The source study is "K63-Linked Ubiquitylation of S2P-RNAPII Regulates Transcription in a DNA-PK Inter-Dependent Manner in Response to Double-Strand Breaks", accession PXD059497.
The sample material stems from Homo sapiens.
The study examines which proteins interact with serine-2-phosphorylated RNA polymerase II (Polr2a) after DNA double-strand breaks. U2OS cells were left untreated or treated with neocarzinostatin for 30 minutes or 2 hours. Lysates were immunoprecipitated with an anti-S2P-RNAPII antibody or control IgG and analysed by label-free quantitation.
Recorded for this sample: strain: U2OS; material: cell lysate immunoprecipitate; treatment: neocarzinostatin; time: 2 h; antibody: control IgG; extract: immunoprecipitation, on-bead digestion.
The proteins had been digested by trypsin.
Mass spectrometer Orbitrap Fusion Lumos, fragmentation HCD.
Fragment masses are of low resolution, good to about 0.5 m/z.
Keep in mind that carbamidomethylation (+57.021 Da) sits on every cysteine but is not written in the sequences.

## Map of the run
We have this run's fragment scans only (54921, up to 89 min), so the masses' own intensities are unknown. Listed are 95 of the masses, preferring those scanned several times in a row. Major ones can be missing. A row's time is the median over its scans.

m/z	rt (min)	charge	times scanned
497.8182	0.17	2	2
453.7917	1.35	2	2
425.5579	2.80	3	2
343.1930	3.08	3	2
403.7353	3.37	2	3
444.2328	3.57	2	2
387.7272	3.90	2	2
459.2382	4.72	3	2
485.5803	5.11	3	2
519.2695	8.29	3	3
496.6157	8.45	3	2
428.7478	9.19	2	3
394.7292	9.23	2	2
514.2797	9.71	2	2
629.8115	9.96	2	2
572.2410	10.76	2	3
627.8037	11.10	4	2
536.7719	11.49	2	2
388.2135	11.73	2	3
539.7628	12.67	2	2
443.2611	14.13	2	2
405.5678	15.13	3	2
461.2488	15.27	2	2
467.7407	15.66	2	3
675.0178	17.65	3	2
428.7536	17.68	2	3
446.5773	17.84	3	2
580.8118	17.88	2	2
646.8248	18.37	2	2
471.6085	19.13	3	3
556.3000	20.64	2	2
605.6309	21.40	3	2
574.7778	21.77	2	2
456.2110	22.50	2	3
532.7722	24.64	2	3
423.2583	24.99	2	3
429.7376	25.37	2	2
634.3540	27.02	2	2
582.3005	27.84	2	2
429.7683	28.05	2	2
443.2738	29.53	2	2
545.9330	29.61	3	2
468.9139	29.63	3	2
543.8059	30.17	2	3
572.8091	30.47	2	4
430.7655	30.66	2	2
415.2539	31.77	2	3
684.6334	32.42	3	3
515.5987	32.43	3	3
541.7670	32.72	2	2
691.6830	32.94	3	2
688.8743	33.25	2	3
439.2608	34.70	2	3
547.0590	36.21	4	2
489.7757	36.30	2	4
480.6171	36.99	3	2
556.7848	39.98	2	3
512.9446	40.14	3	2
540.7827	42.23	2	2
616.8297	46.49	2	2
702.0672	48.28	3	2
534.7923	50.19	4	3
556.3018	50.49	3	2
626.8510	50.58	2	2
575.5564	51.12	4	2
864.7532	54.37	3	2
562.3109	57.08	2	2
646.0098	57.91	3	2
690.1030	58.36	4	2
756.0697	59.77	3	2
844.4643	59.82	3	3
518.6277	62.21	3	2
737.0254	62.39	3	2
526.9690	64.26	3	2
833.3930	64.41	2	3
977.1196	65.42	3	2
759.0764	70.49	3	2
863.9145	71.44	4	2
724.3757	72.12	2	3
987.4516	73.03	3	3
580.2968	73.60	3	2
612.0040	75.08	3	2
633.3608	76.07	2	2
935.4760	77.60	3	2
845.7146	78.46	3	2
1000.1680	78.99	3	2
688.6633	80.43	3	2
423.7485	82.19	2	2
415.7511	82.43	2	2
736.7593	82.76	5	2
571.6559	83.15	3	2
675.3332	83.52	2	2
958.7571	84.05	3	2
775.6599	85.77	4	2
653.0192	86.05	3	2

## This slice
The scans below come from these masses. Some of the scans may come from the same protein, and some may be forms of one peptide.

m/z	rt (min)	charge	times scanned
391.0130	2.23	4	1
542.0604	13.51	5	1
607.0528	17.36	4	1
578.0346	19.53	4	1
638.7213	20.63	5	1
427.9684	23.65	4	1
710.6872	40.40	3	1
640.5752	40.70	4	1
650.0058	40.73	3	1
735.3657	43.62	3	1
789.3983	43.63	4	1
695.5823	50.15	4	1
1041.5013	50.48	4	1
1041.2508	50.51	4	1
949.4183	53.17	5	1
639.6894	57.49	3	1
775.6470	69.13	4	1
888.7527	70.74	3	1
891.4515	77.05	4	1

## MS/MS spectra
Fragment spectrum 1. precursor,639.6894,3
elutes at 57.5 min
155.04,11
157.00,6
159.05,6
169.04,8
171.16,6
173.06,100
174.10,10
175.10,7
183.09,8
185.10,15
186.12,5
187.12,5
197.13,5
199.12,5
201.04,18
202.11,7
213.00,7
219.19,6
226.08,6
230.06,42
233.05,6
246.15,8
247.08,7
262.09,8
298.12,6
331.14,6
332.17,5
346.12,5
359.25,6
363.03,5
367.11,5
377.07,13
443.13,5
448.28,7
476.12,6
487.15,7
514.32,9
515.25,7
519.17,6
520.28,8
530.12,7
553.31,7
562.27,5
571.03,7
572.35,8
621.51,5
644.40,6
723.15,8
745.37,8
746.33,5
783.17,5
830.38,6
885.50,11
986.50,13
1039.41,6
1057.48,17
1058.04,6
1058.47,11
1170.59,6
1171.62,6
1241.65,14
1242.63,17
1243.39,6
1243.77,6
Identified fragments: no ion series assigned
Sequence: no peptide assigned

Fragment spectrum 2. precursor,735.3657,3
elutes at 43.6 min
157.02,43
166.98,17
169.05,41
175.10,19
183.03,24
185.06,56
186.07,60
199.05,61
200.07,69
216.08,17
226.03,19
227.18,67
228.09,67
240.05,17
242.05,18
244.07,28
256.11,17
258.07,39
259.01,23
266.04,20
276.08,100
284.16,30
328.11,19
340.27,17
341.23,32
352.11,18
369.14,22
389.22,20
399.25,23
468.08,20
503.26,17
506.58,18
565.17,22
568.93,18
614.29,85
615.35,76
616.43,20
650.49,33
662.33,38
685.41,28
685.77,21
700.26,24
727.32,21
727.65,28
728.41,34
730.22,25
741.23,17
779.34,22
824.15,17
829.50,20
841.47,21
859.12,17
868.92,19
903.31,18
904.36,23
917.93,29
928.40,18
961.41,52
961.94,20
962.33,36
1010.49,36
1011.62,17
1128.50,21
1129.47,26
Identified fragments:
276.08 → y(2)
186.07 → b(2)
961.41 → y(16)++
169.05 → b(2)-NH3
1010.49 → y(17)++
650.49 → y(5)
917.93 → y(15)++
779.34 → y(6)
389.22 → y(3)
266.04 → b(3)-NH3
868.92 → y(14)++
352.11 → b(4)-H2O
503.26 → y(4)
Sequence: ANPSVLERDVDTQEFNLEK
Est. probability: 99%
Other possibilities: none in contention

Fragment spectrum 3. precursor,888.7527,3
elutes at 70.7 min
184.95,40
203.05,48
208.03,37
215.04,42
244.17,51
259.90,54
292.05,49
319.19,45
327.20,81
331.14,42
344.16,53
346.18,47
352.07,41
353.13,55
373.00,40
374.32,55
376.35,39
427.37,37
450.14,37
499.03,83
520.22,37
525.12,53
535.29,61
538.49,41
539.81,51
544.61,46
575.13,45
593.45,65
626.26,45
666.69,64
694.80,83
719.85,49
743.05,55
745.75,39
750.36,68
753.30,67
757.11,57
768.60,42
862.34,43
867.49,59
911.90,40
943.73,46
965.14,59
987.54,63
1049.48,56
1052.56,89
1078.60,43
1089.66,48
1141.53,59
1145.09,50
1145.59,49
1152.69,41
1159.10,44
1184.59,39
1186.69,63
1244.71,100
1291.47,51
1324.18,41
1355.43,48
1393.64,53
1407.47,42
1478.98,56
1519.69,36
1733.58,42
Identified fragments:
1186.69 → y(20)++
867.49 → y(7)
1141.53 → y(9)
743.05 → y(12)++
539.81 → b(9)++
292.05 → b(2)
1078.60 → b(9)
520.22 → y(4)
Sequence: KYSHGDKDFTEDVNCAFEFLLK as its M+1 isotope
Est. probability: 50%
Other possibilities: none in contention

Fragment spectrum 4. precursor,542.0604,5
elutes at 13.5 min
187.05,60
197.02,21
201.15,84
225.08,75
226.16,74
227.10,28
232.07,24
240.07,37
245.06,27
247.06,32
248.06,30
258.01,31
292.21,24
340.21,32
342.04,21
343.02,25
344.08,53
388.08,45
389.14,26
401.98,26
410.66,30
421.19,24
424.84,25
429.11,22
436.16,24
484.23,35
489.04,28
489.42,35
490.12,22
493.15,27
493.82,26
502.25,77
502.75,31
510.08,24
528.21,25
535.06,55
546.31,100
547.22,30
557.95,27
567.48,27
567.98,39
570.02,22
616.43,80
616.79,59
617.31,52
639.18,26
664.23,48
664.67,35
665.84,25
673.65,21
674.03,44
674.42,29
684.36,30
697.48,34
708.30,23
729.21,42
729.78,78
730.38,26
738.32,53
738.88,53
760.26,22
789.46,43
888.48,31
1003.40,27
Identified fragments:
546.31 → y(6)
616.43 → y(12)++ or b(10)++
225.08 → b(2)
535.06 → b(4)
738.32 → y(14)++ or b(12)++
664.23 → b(5)
388.08 → b(3)
789.46 → y(8)
489.42 → y(5)
888.48 → y(9)
547.22 → y(6) isotope
674.42 → y(7)
245.06 → y(5)++
1003.40 → y(10)
639.18 → y(18)+++
528.21 → y(6)-H2O
197.02 → a(2) or y(4)++
Sequence: HSYFEKPKVDDEPMDVDKGPGSTK
Est. probability: 99%
Other possibilities: none in contention

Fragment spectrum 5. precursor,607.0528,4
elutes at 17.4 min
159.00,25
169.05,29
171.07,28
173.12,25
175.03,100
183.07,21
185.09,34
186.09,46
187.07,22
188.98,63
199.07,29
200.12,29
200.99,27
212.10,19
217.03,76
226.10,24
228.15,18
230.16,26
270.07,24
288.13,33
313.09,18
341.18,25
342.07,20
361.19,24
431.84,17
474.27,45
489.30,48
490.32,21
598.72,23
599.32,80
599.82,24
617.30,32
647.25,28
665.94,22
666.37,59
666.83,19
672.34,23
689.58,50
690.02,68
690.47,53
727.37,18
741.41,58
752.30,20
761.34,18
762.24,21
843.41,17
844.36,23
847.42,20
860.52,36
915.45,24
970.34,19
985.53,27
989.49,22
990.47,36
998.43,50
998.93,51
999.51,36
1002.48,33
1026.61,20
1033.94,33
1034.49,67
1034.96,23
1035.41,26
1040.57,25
Identified fragments:
175.03 → y(1)
599.32 → y(4)-H2O
690.02 → y(17)+++
1034.49 → y(17)++
666.37 → y(16)+++
998.93 → y(16)++
489.30 → y(3)
860.52 → y(6)
617.30 → y(4)
647.25 → y(15)+++
230.16 → b(3)
341.18 → b(4)-H2O
159.00 → immonium W
361.19 → y(2)
989.49 → y(7)
490.32 → y(3) isotope
212.10 → b(3)-H2O
970.34 → y(15)++
843.41 → y(6)-NH3
Sequence: AASEAGGPARLEYYENEKKWR
Est. probability: 99%
Other possibilities: none in contention

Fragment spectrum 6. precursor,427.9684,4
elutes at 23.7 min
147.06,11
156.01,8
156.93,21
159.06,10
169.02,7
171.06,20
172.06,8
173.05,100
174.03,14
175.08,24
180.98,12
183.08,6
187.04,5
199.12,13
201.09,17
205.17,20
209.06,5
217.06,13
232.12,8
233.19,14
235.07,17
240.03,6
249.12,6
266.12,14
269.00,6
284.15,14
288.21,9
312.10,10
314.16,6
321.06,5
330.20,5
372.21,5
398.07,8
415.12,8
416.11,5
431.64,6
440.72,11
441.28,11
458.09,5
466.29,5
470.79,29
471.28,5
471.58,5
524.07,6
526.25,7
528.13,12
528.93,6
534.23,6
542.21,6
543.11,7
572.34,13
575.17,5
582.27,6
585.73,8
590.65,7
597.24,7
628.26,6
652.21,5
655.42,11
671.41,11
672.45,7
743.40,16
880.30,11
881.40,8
Identified fragments:
173.05 → a(2)
201.09 → b(2)
743.40 → y(6)
266.12 → y(2)-H2O
284.15 → y(2)
880.30 → y(7)
440.72 → y(7)++
147.06 → y(1)
415.12 → y(3) or b(8)++
881.40 → y(7) isotope
526.25 → y(4)-NH3
183.08 → b(2)-H2O
372.21 → y(6)++
Sequence: SIPTMLSVHAEQMHK
Est. probability: 99%
Other possibilities: none in contention

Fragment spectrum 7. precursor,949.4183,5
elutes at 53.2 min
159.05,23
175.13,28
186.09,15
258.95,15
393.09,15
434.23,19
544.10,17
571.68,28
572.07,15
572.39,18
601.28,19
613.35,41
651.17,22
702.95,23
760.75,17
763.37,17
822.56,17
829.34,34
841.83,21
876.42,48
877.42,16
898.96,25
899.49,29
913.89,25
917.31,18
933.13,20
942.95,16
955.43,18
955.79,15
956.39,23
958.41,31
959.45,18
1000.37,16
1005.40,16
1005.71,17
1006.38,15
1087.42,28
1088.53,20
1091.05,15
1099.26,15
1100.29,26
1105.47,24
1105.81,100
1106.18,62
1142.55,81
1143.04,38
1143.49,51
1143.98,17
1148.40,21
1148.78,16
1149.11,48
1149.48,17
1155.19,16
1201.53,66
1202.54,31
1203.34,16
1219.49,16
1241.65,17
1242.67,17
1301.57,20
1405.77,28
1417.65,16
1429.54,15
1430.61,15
Identified fragments:
1105.81 → y(27)+++
1142.55 → y(9)
1201.53 → b(10)
876.42 → y(7)
613.35 → b(5)
829.34 → b(7)
1202.54 → b(10) isotope
958.41 → b(8)
175.13 → y(1)
1087.42 → b(9)
898.96 → y(14)++
702.95 → y(11)++
159.05 → immonium W
1088.53 → b(9) isotope
601.28 → b(10)++
434.23 → y(3)
959.45 → b(8) isotope
763.37 → y(6)
1241.65 → y(10)
1005.40 → y(8)
1148.78 → y(28)+++
877.42 → y(7) isotope
1417.65 → b(24)++
572.07 → y(9)++
1430.61 → b(12) isotope
1429.54 → b(12)
Sequence: ERTPESEEENVEWETNRDDSDNGDINYDYVHELSLEMKR
Est. probability: 99%
Other possibilities: none in contention

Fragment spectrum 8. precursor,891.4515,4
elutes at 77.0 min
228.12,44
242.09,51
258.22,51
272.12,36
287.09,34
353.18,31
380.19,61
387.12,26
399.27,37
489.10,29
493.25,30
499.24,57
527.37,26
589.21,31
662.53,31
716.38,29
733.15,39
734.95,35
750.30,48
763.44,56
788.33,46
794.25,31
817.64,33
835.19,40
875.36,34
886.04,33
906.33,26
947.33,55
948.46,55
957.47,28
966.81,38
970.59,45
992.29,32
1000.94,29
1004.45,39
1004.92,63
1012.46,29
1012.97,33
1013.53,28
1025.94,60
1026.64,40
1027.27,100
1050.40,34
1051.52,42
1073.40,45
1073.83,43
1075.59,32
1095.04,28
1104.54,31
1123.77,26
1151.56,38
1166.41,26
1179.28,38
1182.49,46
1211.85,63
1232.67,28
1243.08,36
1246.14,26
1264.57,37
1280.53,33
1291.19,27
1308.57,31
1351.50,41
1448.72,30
Identified fragments:
380.19 → b(3)
1025.94 → b(18)++
499.24 → y(4)
763.44 → y(6)
948.46 → y(8)
1182.49 → y(10)
272.12 → y(2)
794.25 → b(21)+++
493.25 → b(4)
Sequence: EIHLNGCSLEMLSRPSLLITDSFNATYVQPR as its M+1 isotope
Est. probability: 90%
Other possibilities: none in contention

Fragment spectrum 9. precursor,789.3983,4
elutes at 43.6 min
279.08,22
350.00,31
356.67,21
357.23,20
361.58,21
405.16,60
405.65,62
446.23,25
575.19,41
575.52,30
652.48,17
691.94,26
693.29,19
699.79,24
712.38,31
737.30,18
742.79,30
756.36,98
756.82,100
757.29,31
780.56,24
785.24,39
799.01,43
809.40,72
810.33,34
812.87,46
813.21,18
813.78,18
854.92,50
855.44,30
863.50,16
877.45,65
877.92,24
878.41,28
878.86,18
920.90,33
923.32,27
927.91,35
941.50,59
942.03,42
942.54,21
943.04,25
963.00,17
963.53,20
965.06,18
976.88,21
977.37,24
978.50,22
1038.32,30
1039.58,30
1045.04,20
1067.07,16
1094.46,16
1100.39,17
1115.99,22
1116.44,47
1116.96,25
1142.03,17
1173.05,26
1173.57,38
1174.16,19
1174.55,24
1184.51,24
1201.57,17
Identified fragments: no ion series assigned
Sequence: no peptide assigned

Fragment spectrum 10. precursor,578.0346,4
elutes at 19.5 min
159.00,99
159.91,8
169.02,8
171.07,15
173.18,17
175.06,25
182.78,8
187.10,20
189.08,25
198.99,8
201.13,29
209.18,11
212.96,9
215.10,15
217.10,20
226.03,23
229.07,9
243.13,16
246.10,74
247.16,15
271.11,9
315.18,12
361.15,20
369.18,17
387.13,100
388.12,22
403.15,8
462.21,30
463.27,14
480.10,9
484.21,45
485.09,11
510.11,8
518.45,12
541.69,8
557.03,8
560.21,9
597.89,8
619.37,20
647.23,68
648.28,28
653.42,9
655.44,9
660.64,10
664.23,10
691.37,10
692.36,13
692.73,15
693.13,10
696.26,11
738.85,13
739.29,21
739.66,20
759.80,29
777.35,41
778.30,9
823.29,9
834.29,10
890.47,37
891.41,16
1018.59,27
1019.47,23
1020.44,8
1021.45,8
Identified fragments:
387.13 → b(3)
159.00 → immonium W
246.10 → y(2)
647.23 → b(5)
484.21 → b(4)
777.35 → y(7)
890.47 → y(8)
462.21 → y(4)
648.28 → b(5) isotope
1018.59 → y(9)
175.06 → y(1)
388.12 → b(3) isotope
361.15 → y(3)
891.41 → y(8) isotope
738.85 → y(13)++
485.09 → b(4) isotope
778.30 → y(7) isotope
560.21 → y(5)-NH3
229.07 → y(2)-NH3
1021.45 → a(8)
510.11 → y(9)++
Sequence: RDDPYWSENKKLSLDTDAR
Est. probability: 99%
Other possibilities: none in contention

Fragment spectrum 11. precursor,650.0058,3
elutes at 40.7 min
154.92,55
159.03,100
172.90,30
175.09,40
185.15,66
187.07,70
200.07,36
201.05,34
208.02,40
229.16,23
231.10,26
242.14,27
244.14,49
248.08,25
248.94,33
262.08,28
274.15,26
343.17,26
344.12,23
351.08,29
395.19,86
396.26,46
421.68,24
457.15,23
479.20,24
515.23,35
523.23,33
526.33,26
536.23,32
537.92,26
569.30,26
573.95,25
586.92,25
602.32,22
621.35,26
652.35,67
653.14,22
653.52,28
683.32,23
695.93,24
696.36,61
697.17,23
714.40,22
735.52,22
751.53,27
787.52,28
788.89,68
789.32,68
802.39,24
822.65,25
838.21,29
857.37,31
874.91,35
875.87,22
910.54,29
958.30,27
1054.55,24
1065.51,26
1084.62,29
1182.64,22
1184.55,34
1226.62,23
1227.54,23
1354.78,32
Identified fragments:
159.03 → immonium W
395.19 → y(3)
788.89 → y(13)++
696.36 → y(12)++
200.07 → b(3)
874.91 → y(15)++
523.23 → y(4)
910.54 → y(16)++
262.08 → y(4)++
526.33 → y(13)+++
231.10 → y(2)-NH3
248.08 → y(2)
229.16 → a(4)
735.52 → y(6)
Sequence: GAAGDWGERANQVLKFTK
Est. probability: 90%
Other possibilities: none in contention

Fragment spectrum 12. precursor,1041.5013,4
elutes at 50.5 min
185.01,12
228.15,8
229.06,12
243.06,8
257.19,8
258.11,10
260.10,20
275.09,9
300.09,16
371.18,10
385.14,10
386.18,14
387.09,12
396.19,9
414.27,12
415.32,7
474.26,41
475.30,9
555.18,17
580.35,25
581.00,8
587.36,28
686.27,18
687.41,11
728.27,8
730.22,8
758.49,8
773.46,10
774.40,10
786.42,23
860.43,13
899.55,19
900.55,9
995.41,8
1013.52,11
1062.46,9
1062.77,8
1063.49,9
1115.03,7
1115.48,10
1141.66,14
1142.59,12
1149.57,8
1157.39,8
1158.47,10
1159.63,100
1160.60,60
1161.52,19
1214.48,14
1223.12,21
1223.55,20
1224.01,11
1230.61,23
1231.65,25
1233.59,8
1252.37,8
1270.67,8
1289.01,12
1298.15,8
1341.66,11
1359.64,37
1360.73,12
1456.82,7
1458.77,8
Identified fragments:
1159.63 → y(11)
1160.60 → y(11) isotope
474.26 → y(4)
1359.64 → y(13)
587.36 → y(5)
580.35 → y(11)++
786.42 → b(8)
1230.61 → y(12)
1223.12 → b(23)++
899.55 → b(9)
686.27 → y(6)
386.18 → y(3)-NH3 or a(4)
1141.66 → b(11)
860.43 → y(8)
1360.73 → y(13) isotope
414.27 → b(4)
1341.66 → y(13)-H2O
1158.47 → b(22)++
1115.48 → b(21)++
258.11 → y(2)-NH3
773.46 → y(7)
900.55 → b(9) isotope
1062.46 → y(10)
275.09 → y(2)
396.19 → b(4)-H2O
475.30 → y(4) isotope
257.19 → y(2)-H2O
1458.77 → y(14)
1270.67 → b(12)
758.49 → a(8)
1149.57 → b(22)-H2O++
730.22 → y(14)++
1456.82 → b(14)
Sequence: VSKVDTGVILEEGELKDDGEDSEMQVEAPSDSSVIAQQK as its M+1 isotope
Est. probability: 90%
Other possibilities: none in contention

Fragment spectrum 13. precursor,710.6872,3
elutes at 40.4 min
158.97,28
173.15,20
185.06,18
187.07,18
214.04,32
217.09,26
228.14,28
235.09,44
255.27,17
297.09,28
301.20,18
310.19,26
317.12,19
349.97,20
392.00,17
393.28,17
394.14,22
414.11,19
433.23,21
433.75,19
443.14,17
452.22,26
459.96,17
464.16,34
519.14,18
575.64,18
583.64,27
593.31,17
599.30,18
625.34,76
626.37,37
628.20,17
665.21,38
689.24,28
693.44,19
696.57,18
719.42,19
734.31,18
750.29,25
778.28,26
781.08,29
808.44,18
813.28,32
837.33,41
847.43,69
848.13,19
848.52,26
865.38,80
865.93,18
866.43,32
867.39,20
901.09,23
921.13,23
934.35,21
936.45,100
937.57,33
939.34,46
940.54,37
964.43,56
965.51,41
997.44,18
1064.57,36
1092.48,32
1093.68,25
Identified fragments:
865.38 → b(9)
625.34 → y(5)
964.43 → b(10)
939.34 → y(8)
235.09 → y(2)
965.51 → b(10) isotope
665.21 → b(7)
626.37 → y(5) isotope
464.16 → b(4)
1092.48 → b(11)
583.64 → y(10)++
778.28 → b(8)
750.29 → a(8)
433.23 → b(9)++
349.97 → y(3)
Sequence: GSYRGGSISVQVNSIKFDSE
Est. probability: 99%
Other possibilities: none in contention

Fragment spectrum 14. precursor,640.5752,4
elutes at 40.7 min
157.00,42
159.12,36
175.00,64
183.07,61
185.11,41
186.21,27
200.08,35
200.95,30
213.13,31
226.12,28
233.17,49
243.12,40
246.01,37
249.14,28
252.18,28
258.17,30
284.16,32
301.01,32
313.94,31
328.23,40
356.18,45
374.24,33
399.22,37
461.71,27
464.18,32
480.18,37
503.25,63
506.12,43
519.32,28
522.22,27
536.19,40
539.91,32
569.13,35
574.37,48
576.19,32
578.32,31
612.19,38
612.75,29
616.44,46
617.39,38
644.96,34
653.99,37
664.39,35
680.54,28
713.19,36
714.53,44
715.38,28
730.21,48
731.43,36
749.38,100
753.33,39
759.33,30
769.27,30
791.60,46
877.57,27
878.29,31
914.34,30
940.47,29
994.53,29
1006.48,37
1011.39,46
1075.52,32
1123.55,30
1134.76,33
Identified fragments:
175.00 → y(1)
503.25 → y(4)
730.21 → y(6)
574.37 → y(14)+++
616.44 → y(5)
356.18 → y(3)-H2O
157.00 → y(1)-H2O
246.01 → y(2)
1006.48 → y(8)
713.19 → b(13)++
200.08 → b(2)
374.24 → y(3)
1134.76 → y(9)
1075.52 → y(18)++
313.94 → b(3)
1123.55 → y(19)++
252.18 → y(4)++
522.22 → y(13)+++
877.57 → y(7)
Sequence: QANPSVLERDVDTQEFNLEKAR
Est. probability: 99%
Other possibilities: none in contention

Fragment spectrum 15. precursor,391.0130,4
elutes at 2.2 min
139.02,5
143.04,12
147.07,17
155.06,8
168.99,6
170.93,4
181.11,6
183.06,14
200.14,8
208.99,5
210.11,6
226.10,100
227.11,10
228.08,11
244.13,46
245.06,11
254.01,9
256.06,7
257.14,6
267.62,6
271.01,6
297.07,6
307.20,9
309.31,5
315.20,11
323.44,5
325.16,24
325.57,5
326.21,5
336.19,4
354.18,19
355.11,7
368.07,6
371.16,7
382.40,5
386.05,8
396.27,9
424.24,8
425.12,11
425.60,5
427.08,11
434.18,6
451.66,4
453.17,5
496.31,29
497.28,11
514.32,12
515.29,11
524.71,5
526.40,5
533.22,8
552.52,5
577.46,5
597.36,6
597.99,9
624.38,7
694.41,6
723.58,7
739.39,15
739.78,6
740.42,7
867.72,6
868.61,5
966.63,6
Identified fragments:
226.10 → y(2)-H2O
244.13 → y(2)
496.31 → b(5)
147.07 → y(1)
739.39 → y(7)
143.04 → b(2)
514.32 → y(5)
315.20 → y(3)
307.20 → b(9)+++
597.36 → y(11)++
694.41 → b(7)
966.63 → y(9)
Sequence: AAKPKVVKPKKAAPK
Est. probability: 99%
Other possibilities: none in contention

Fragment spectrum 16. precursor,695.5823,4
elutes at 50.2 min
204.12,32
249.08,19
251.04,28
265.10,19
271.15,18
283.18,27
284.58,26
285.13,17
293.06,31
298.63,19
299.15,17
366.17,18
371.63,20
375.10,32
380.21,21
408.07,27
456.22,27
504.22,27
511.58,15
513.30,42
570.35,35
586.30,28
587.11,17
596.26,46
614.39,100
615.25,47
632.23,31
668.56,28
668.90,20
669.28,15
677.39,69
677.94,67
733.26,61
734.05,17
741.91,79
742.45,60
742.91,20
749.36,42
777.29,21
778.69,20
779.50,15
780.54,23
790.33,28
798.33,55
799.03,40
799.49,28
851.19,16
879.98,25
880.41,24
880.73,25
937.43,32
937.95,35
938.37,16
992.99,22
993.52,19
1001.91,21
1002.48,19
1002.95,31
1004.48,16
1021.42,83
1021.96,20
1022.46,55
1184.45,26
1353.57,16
Identified fragments:
614.39 → b(6)
1021.42 → b(9)
741.91 → y(13)++
677.39 → y(12)++
798.33 → y(14)++
615.25 → b(6) isotope
596.26 → b(6)-H2O or b(15)+++
513.30 → b(5)
937.95 → y(16)++
375.10 → y(4)
204.12 → y(2)
632.23 → y(6)
586.30 → a(6)
668.56 → y(17)+++ or y(12)-H2O++
456.22 → b(4)
504.22 → y(5)
1184.45 → b(10)
879.98 → y(15)++
1001.91 → y(17)++
777.29 → b(7)
993.52 → y(9)
271.15 → b(2)
1004.48 → b(9)-NH3
1353.57 → y(12)
511.58 → b(9)++
Sequence: NRGQGTYEDYLEGFRVFDKEGNGK
Est. probability: 99%
Other possibilities: none in contention

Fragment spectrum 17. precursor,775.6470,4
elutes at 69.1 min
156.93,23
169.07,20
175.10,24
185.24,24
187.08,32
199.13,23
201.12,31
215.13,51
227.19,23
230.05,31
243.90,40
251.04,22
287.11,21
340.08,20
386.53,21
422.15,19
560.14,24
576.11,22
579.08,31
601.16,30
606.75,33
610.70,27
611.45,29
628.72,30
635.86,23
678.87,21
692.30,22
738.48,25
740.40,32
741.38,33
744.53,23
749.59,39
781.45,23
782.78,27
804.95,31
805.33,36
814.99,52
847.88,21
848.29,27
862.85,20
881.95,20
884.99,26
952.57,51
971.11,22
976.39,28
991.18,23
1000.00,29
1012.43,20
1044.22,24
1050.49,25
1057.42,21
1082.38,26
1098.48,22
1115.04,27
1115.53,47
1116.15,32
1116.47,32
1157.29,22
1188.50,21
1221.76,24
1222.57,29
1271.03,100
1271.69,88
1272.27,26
Identified fragments:
1271.03 → y(21)++
814.99 → y(20)+++
952.57 → y(8)
1115.53 → y(18)++
243.90 → b(3)
805.33 → y(13)++
740.40 → y(6)
1000.00 → y(16)++
1222.57 → y(20)++
1050.49 → y(17)++
175.10 → y(1)
560.14 → b(6)
156.93 → b(2)
781.45 → y(19)+++ or b(21)-H2O+++
862.85 → y(14)++
Sequence: VGSTSQPTLETFQDLLHRHPDAFYLAR
Est. probability: 99%
Other possibilities: none in contention

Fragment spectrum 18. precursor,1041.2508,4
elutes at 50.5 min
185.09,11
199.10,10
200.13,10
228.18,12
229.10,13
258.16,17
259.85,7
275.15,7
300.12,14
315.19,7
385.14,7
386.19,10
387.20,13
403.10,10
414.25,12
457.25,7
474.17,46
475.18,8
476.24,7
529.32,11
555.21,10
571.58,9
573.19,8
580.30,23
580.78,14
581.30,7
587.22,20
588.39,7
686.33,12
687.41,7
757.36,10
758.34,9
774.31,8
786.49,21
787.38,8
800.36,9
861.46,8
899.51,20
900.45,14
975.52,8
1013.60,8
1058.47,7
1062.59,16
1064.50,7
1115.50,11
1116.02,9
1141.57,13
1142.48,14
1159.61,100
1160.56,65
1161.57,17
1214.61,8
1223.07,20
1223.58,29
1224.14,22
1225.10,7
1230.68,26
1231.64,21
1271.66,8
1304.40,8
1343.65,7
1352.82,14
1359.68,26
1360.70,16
Identified fragments:
1159.61 → y(11)
1160.56 → y(11) isotope
474.17 → y(4)
1359.68 → y(13)
1230.68 → y(12)
580.30 → y(11)++
1224.14 → y(23)-H2O++
786.49 → b(8)
1231.64 → y(12) isotope
1223.07 → b(23)++
587.22 → y(5)
899.51 → b(9)
258.16 → y(2)-NH3
1360.70 → y(13) isotope
1062.59 → y(10)
900.45 → b(9) isotope
1142.48 → y(11)-NH3
1352.82 → b(25)++
387.20 → y(7)++
1141.57 → b(11) or y(11)-H2O
686.33 → y(6)
414.25 → b(4)
1115.50 → b(21)++
529.32 → b(5)
403.10 → y(3)
386.19 → y(3)-NH3 or a(4)
571.58 → b(11)++
475.18 → y(4) isotope
975.52 → y(9)
787.38 → b(8) isotope
457.25 → y(4)-NH3
275.15 → y(2)
687.41 → b(7)
1343.65 → b(25)-H2O++
385.14 → y(3)-H2O
315.19 → b(3)
588.39 → y(5) isotope
Sequence: VSKVDTGVILEEGELKDDGEDSEMQVEAPSDSSVIAQQK
Est. probability: 99%
Other possibilities: none in contention

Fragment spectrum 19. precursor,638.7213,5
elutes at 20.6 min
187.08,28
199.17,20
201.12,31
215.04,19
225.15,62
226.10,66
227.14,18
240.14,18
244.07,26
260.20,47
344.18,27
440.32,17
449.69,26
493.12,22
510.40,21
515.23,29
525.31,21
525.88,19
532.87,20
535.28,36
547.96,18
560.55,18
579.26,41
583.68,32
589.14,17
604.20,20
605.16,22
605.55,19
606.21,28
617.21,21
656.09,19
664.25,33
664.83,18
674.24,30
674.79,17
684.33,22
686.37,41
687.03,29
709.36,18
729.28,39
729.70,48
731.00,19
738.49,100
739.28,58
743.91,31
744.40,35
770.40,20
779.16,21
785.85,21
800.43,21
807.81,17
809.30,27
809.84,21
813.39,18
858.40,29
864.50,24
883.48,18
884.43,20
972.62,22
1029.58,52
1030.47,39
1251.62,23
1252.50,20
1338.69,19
Relative to scan 4, this peptide measures about 483.30 Da heavier. Shared peaks include that scan's b(2), b(4) and b(5). Moved by the same mass: that scan's y(5) to 972.62 (y(9) here), y(6) to 1029.58 (y(10) here).
Identified fragments:
738.49 → b(12)++
225.15 → b(2)
1029.58 → y(10)
260.20 → y(2)
579.26 → y(11)++
1030.47 → y(10) isotope
535.28 → b(4)
744.40 → y(14)++
664.25 → b(5)
674.24 → b(11)++
858.40 → y(16)++ or y(8)-NH3
809.30 → y(15)++
972.62 → y(9)
Sequence: HSYFEKPKVDDEPMDVDKGPGSTKELIK
Est. probability: 99%
Other possibilities: none in contention

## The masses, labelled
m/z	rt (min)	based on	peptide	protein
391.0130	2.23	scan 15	AAKPKVVKPKKAAPK	H1-2
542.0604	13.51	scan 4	HSYFEKPKVDDEPMDVDKGPGSTK	IK
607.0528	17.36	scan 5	AASEAGGPARLEYYENEKKWR	IRS1
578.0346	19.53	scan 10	RDDPYWSENKKLSLDTDAR	SLTM
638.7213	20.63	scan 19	HSYFEKPKVDDEPMDVDKGPGSTKELIK	IK
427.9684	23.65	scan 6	SIPTMLSVHAEQMHK	MED24
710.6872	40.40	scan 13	GSYRGGSISVQVNSIKFDSE	NOLC1
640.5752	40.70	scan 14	QANPSVLERDVDTQEFNLEKAR	FSAF1
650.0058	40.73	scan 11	GAAGDWGERANQVLKFTK	NOLC1
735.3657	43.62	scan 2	ANPSVLERDVDTQEFNLEK	FSAF1
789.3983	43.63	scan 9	no label	-
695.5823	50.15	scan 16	NRGQGTYEDYLEGFRVFDKEGNGK	MYL6B
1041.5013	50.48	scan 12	VSKVDTGVILEEGELKDDGEDSEMQVEAPSDSSVIAQQK as its M+1 isotope	CPSF2
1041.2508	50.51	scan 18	VSKVDTGVILEEGELKDDGEDSEMQVEAPSDSSVIAQQK	CPSF2
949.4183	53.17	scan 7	ERTPESEEENVEWETNRDDSDNGDINYDYVHELSLEMKR	ZC3H13
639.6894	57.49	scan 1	no label	-
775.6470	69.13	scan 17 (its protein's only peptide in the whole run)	VGSTSQPTLETFQDLLHRHPDAFYLAR	MCRS1 (rests on one peptide)
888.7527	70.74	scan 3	KYSHGDKDFTEDVNCAFEFLLK as its M+1 isotope (only a guess)	MED24, if the peptide is right
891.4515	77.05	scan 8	EIHLNGCSLEMLSRPSLLITDSFNATYVQPR as its M+1 isotope	CPSF2

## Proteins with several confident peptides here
- Scans 2 and 14: 2 peptides of 40S small subunit processome assembly factor 1 (FSAF1, Q8NDD1). These scans cover residues 151-172 of its 293 residues.
- Scans 4 and 19: 2 peptides of Protein Red (IK, Q13123). These scans cover residues 381-408 of its 557 residues.
- Scans 8, 12 and 18: 2 peptides of Cleavage and polyadenylation specificity factor subunit 2 (CPSF2, Q9P2I0). These scans cover residues 181-211 and 639-677 of its 782 residues.
- Scans 11 and 13: 2 peptides of Nucleolar and coiled-body phosphoprotein 1 (NOLC1, Q14978). These scans cover residues 649-666 and 680-699 of its 699 residues.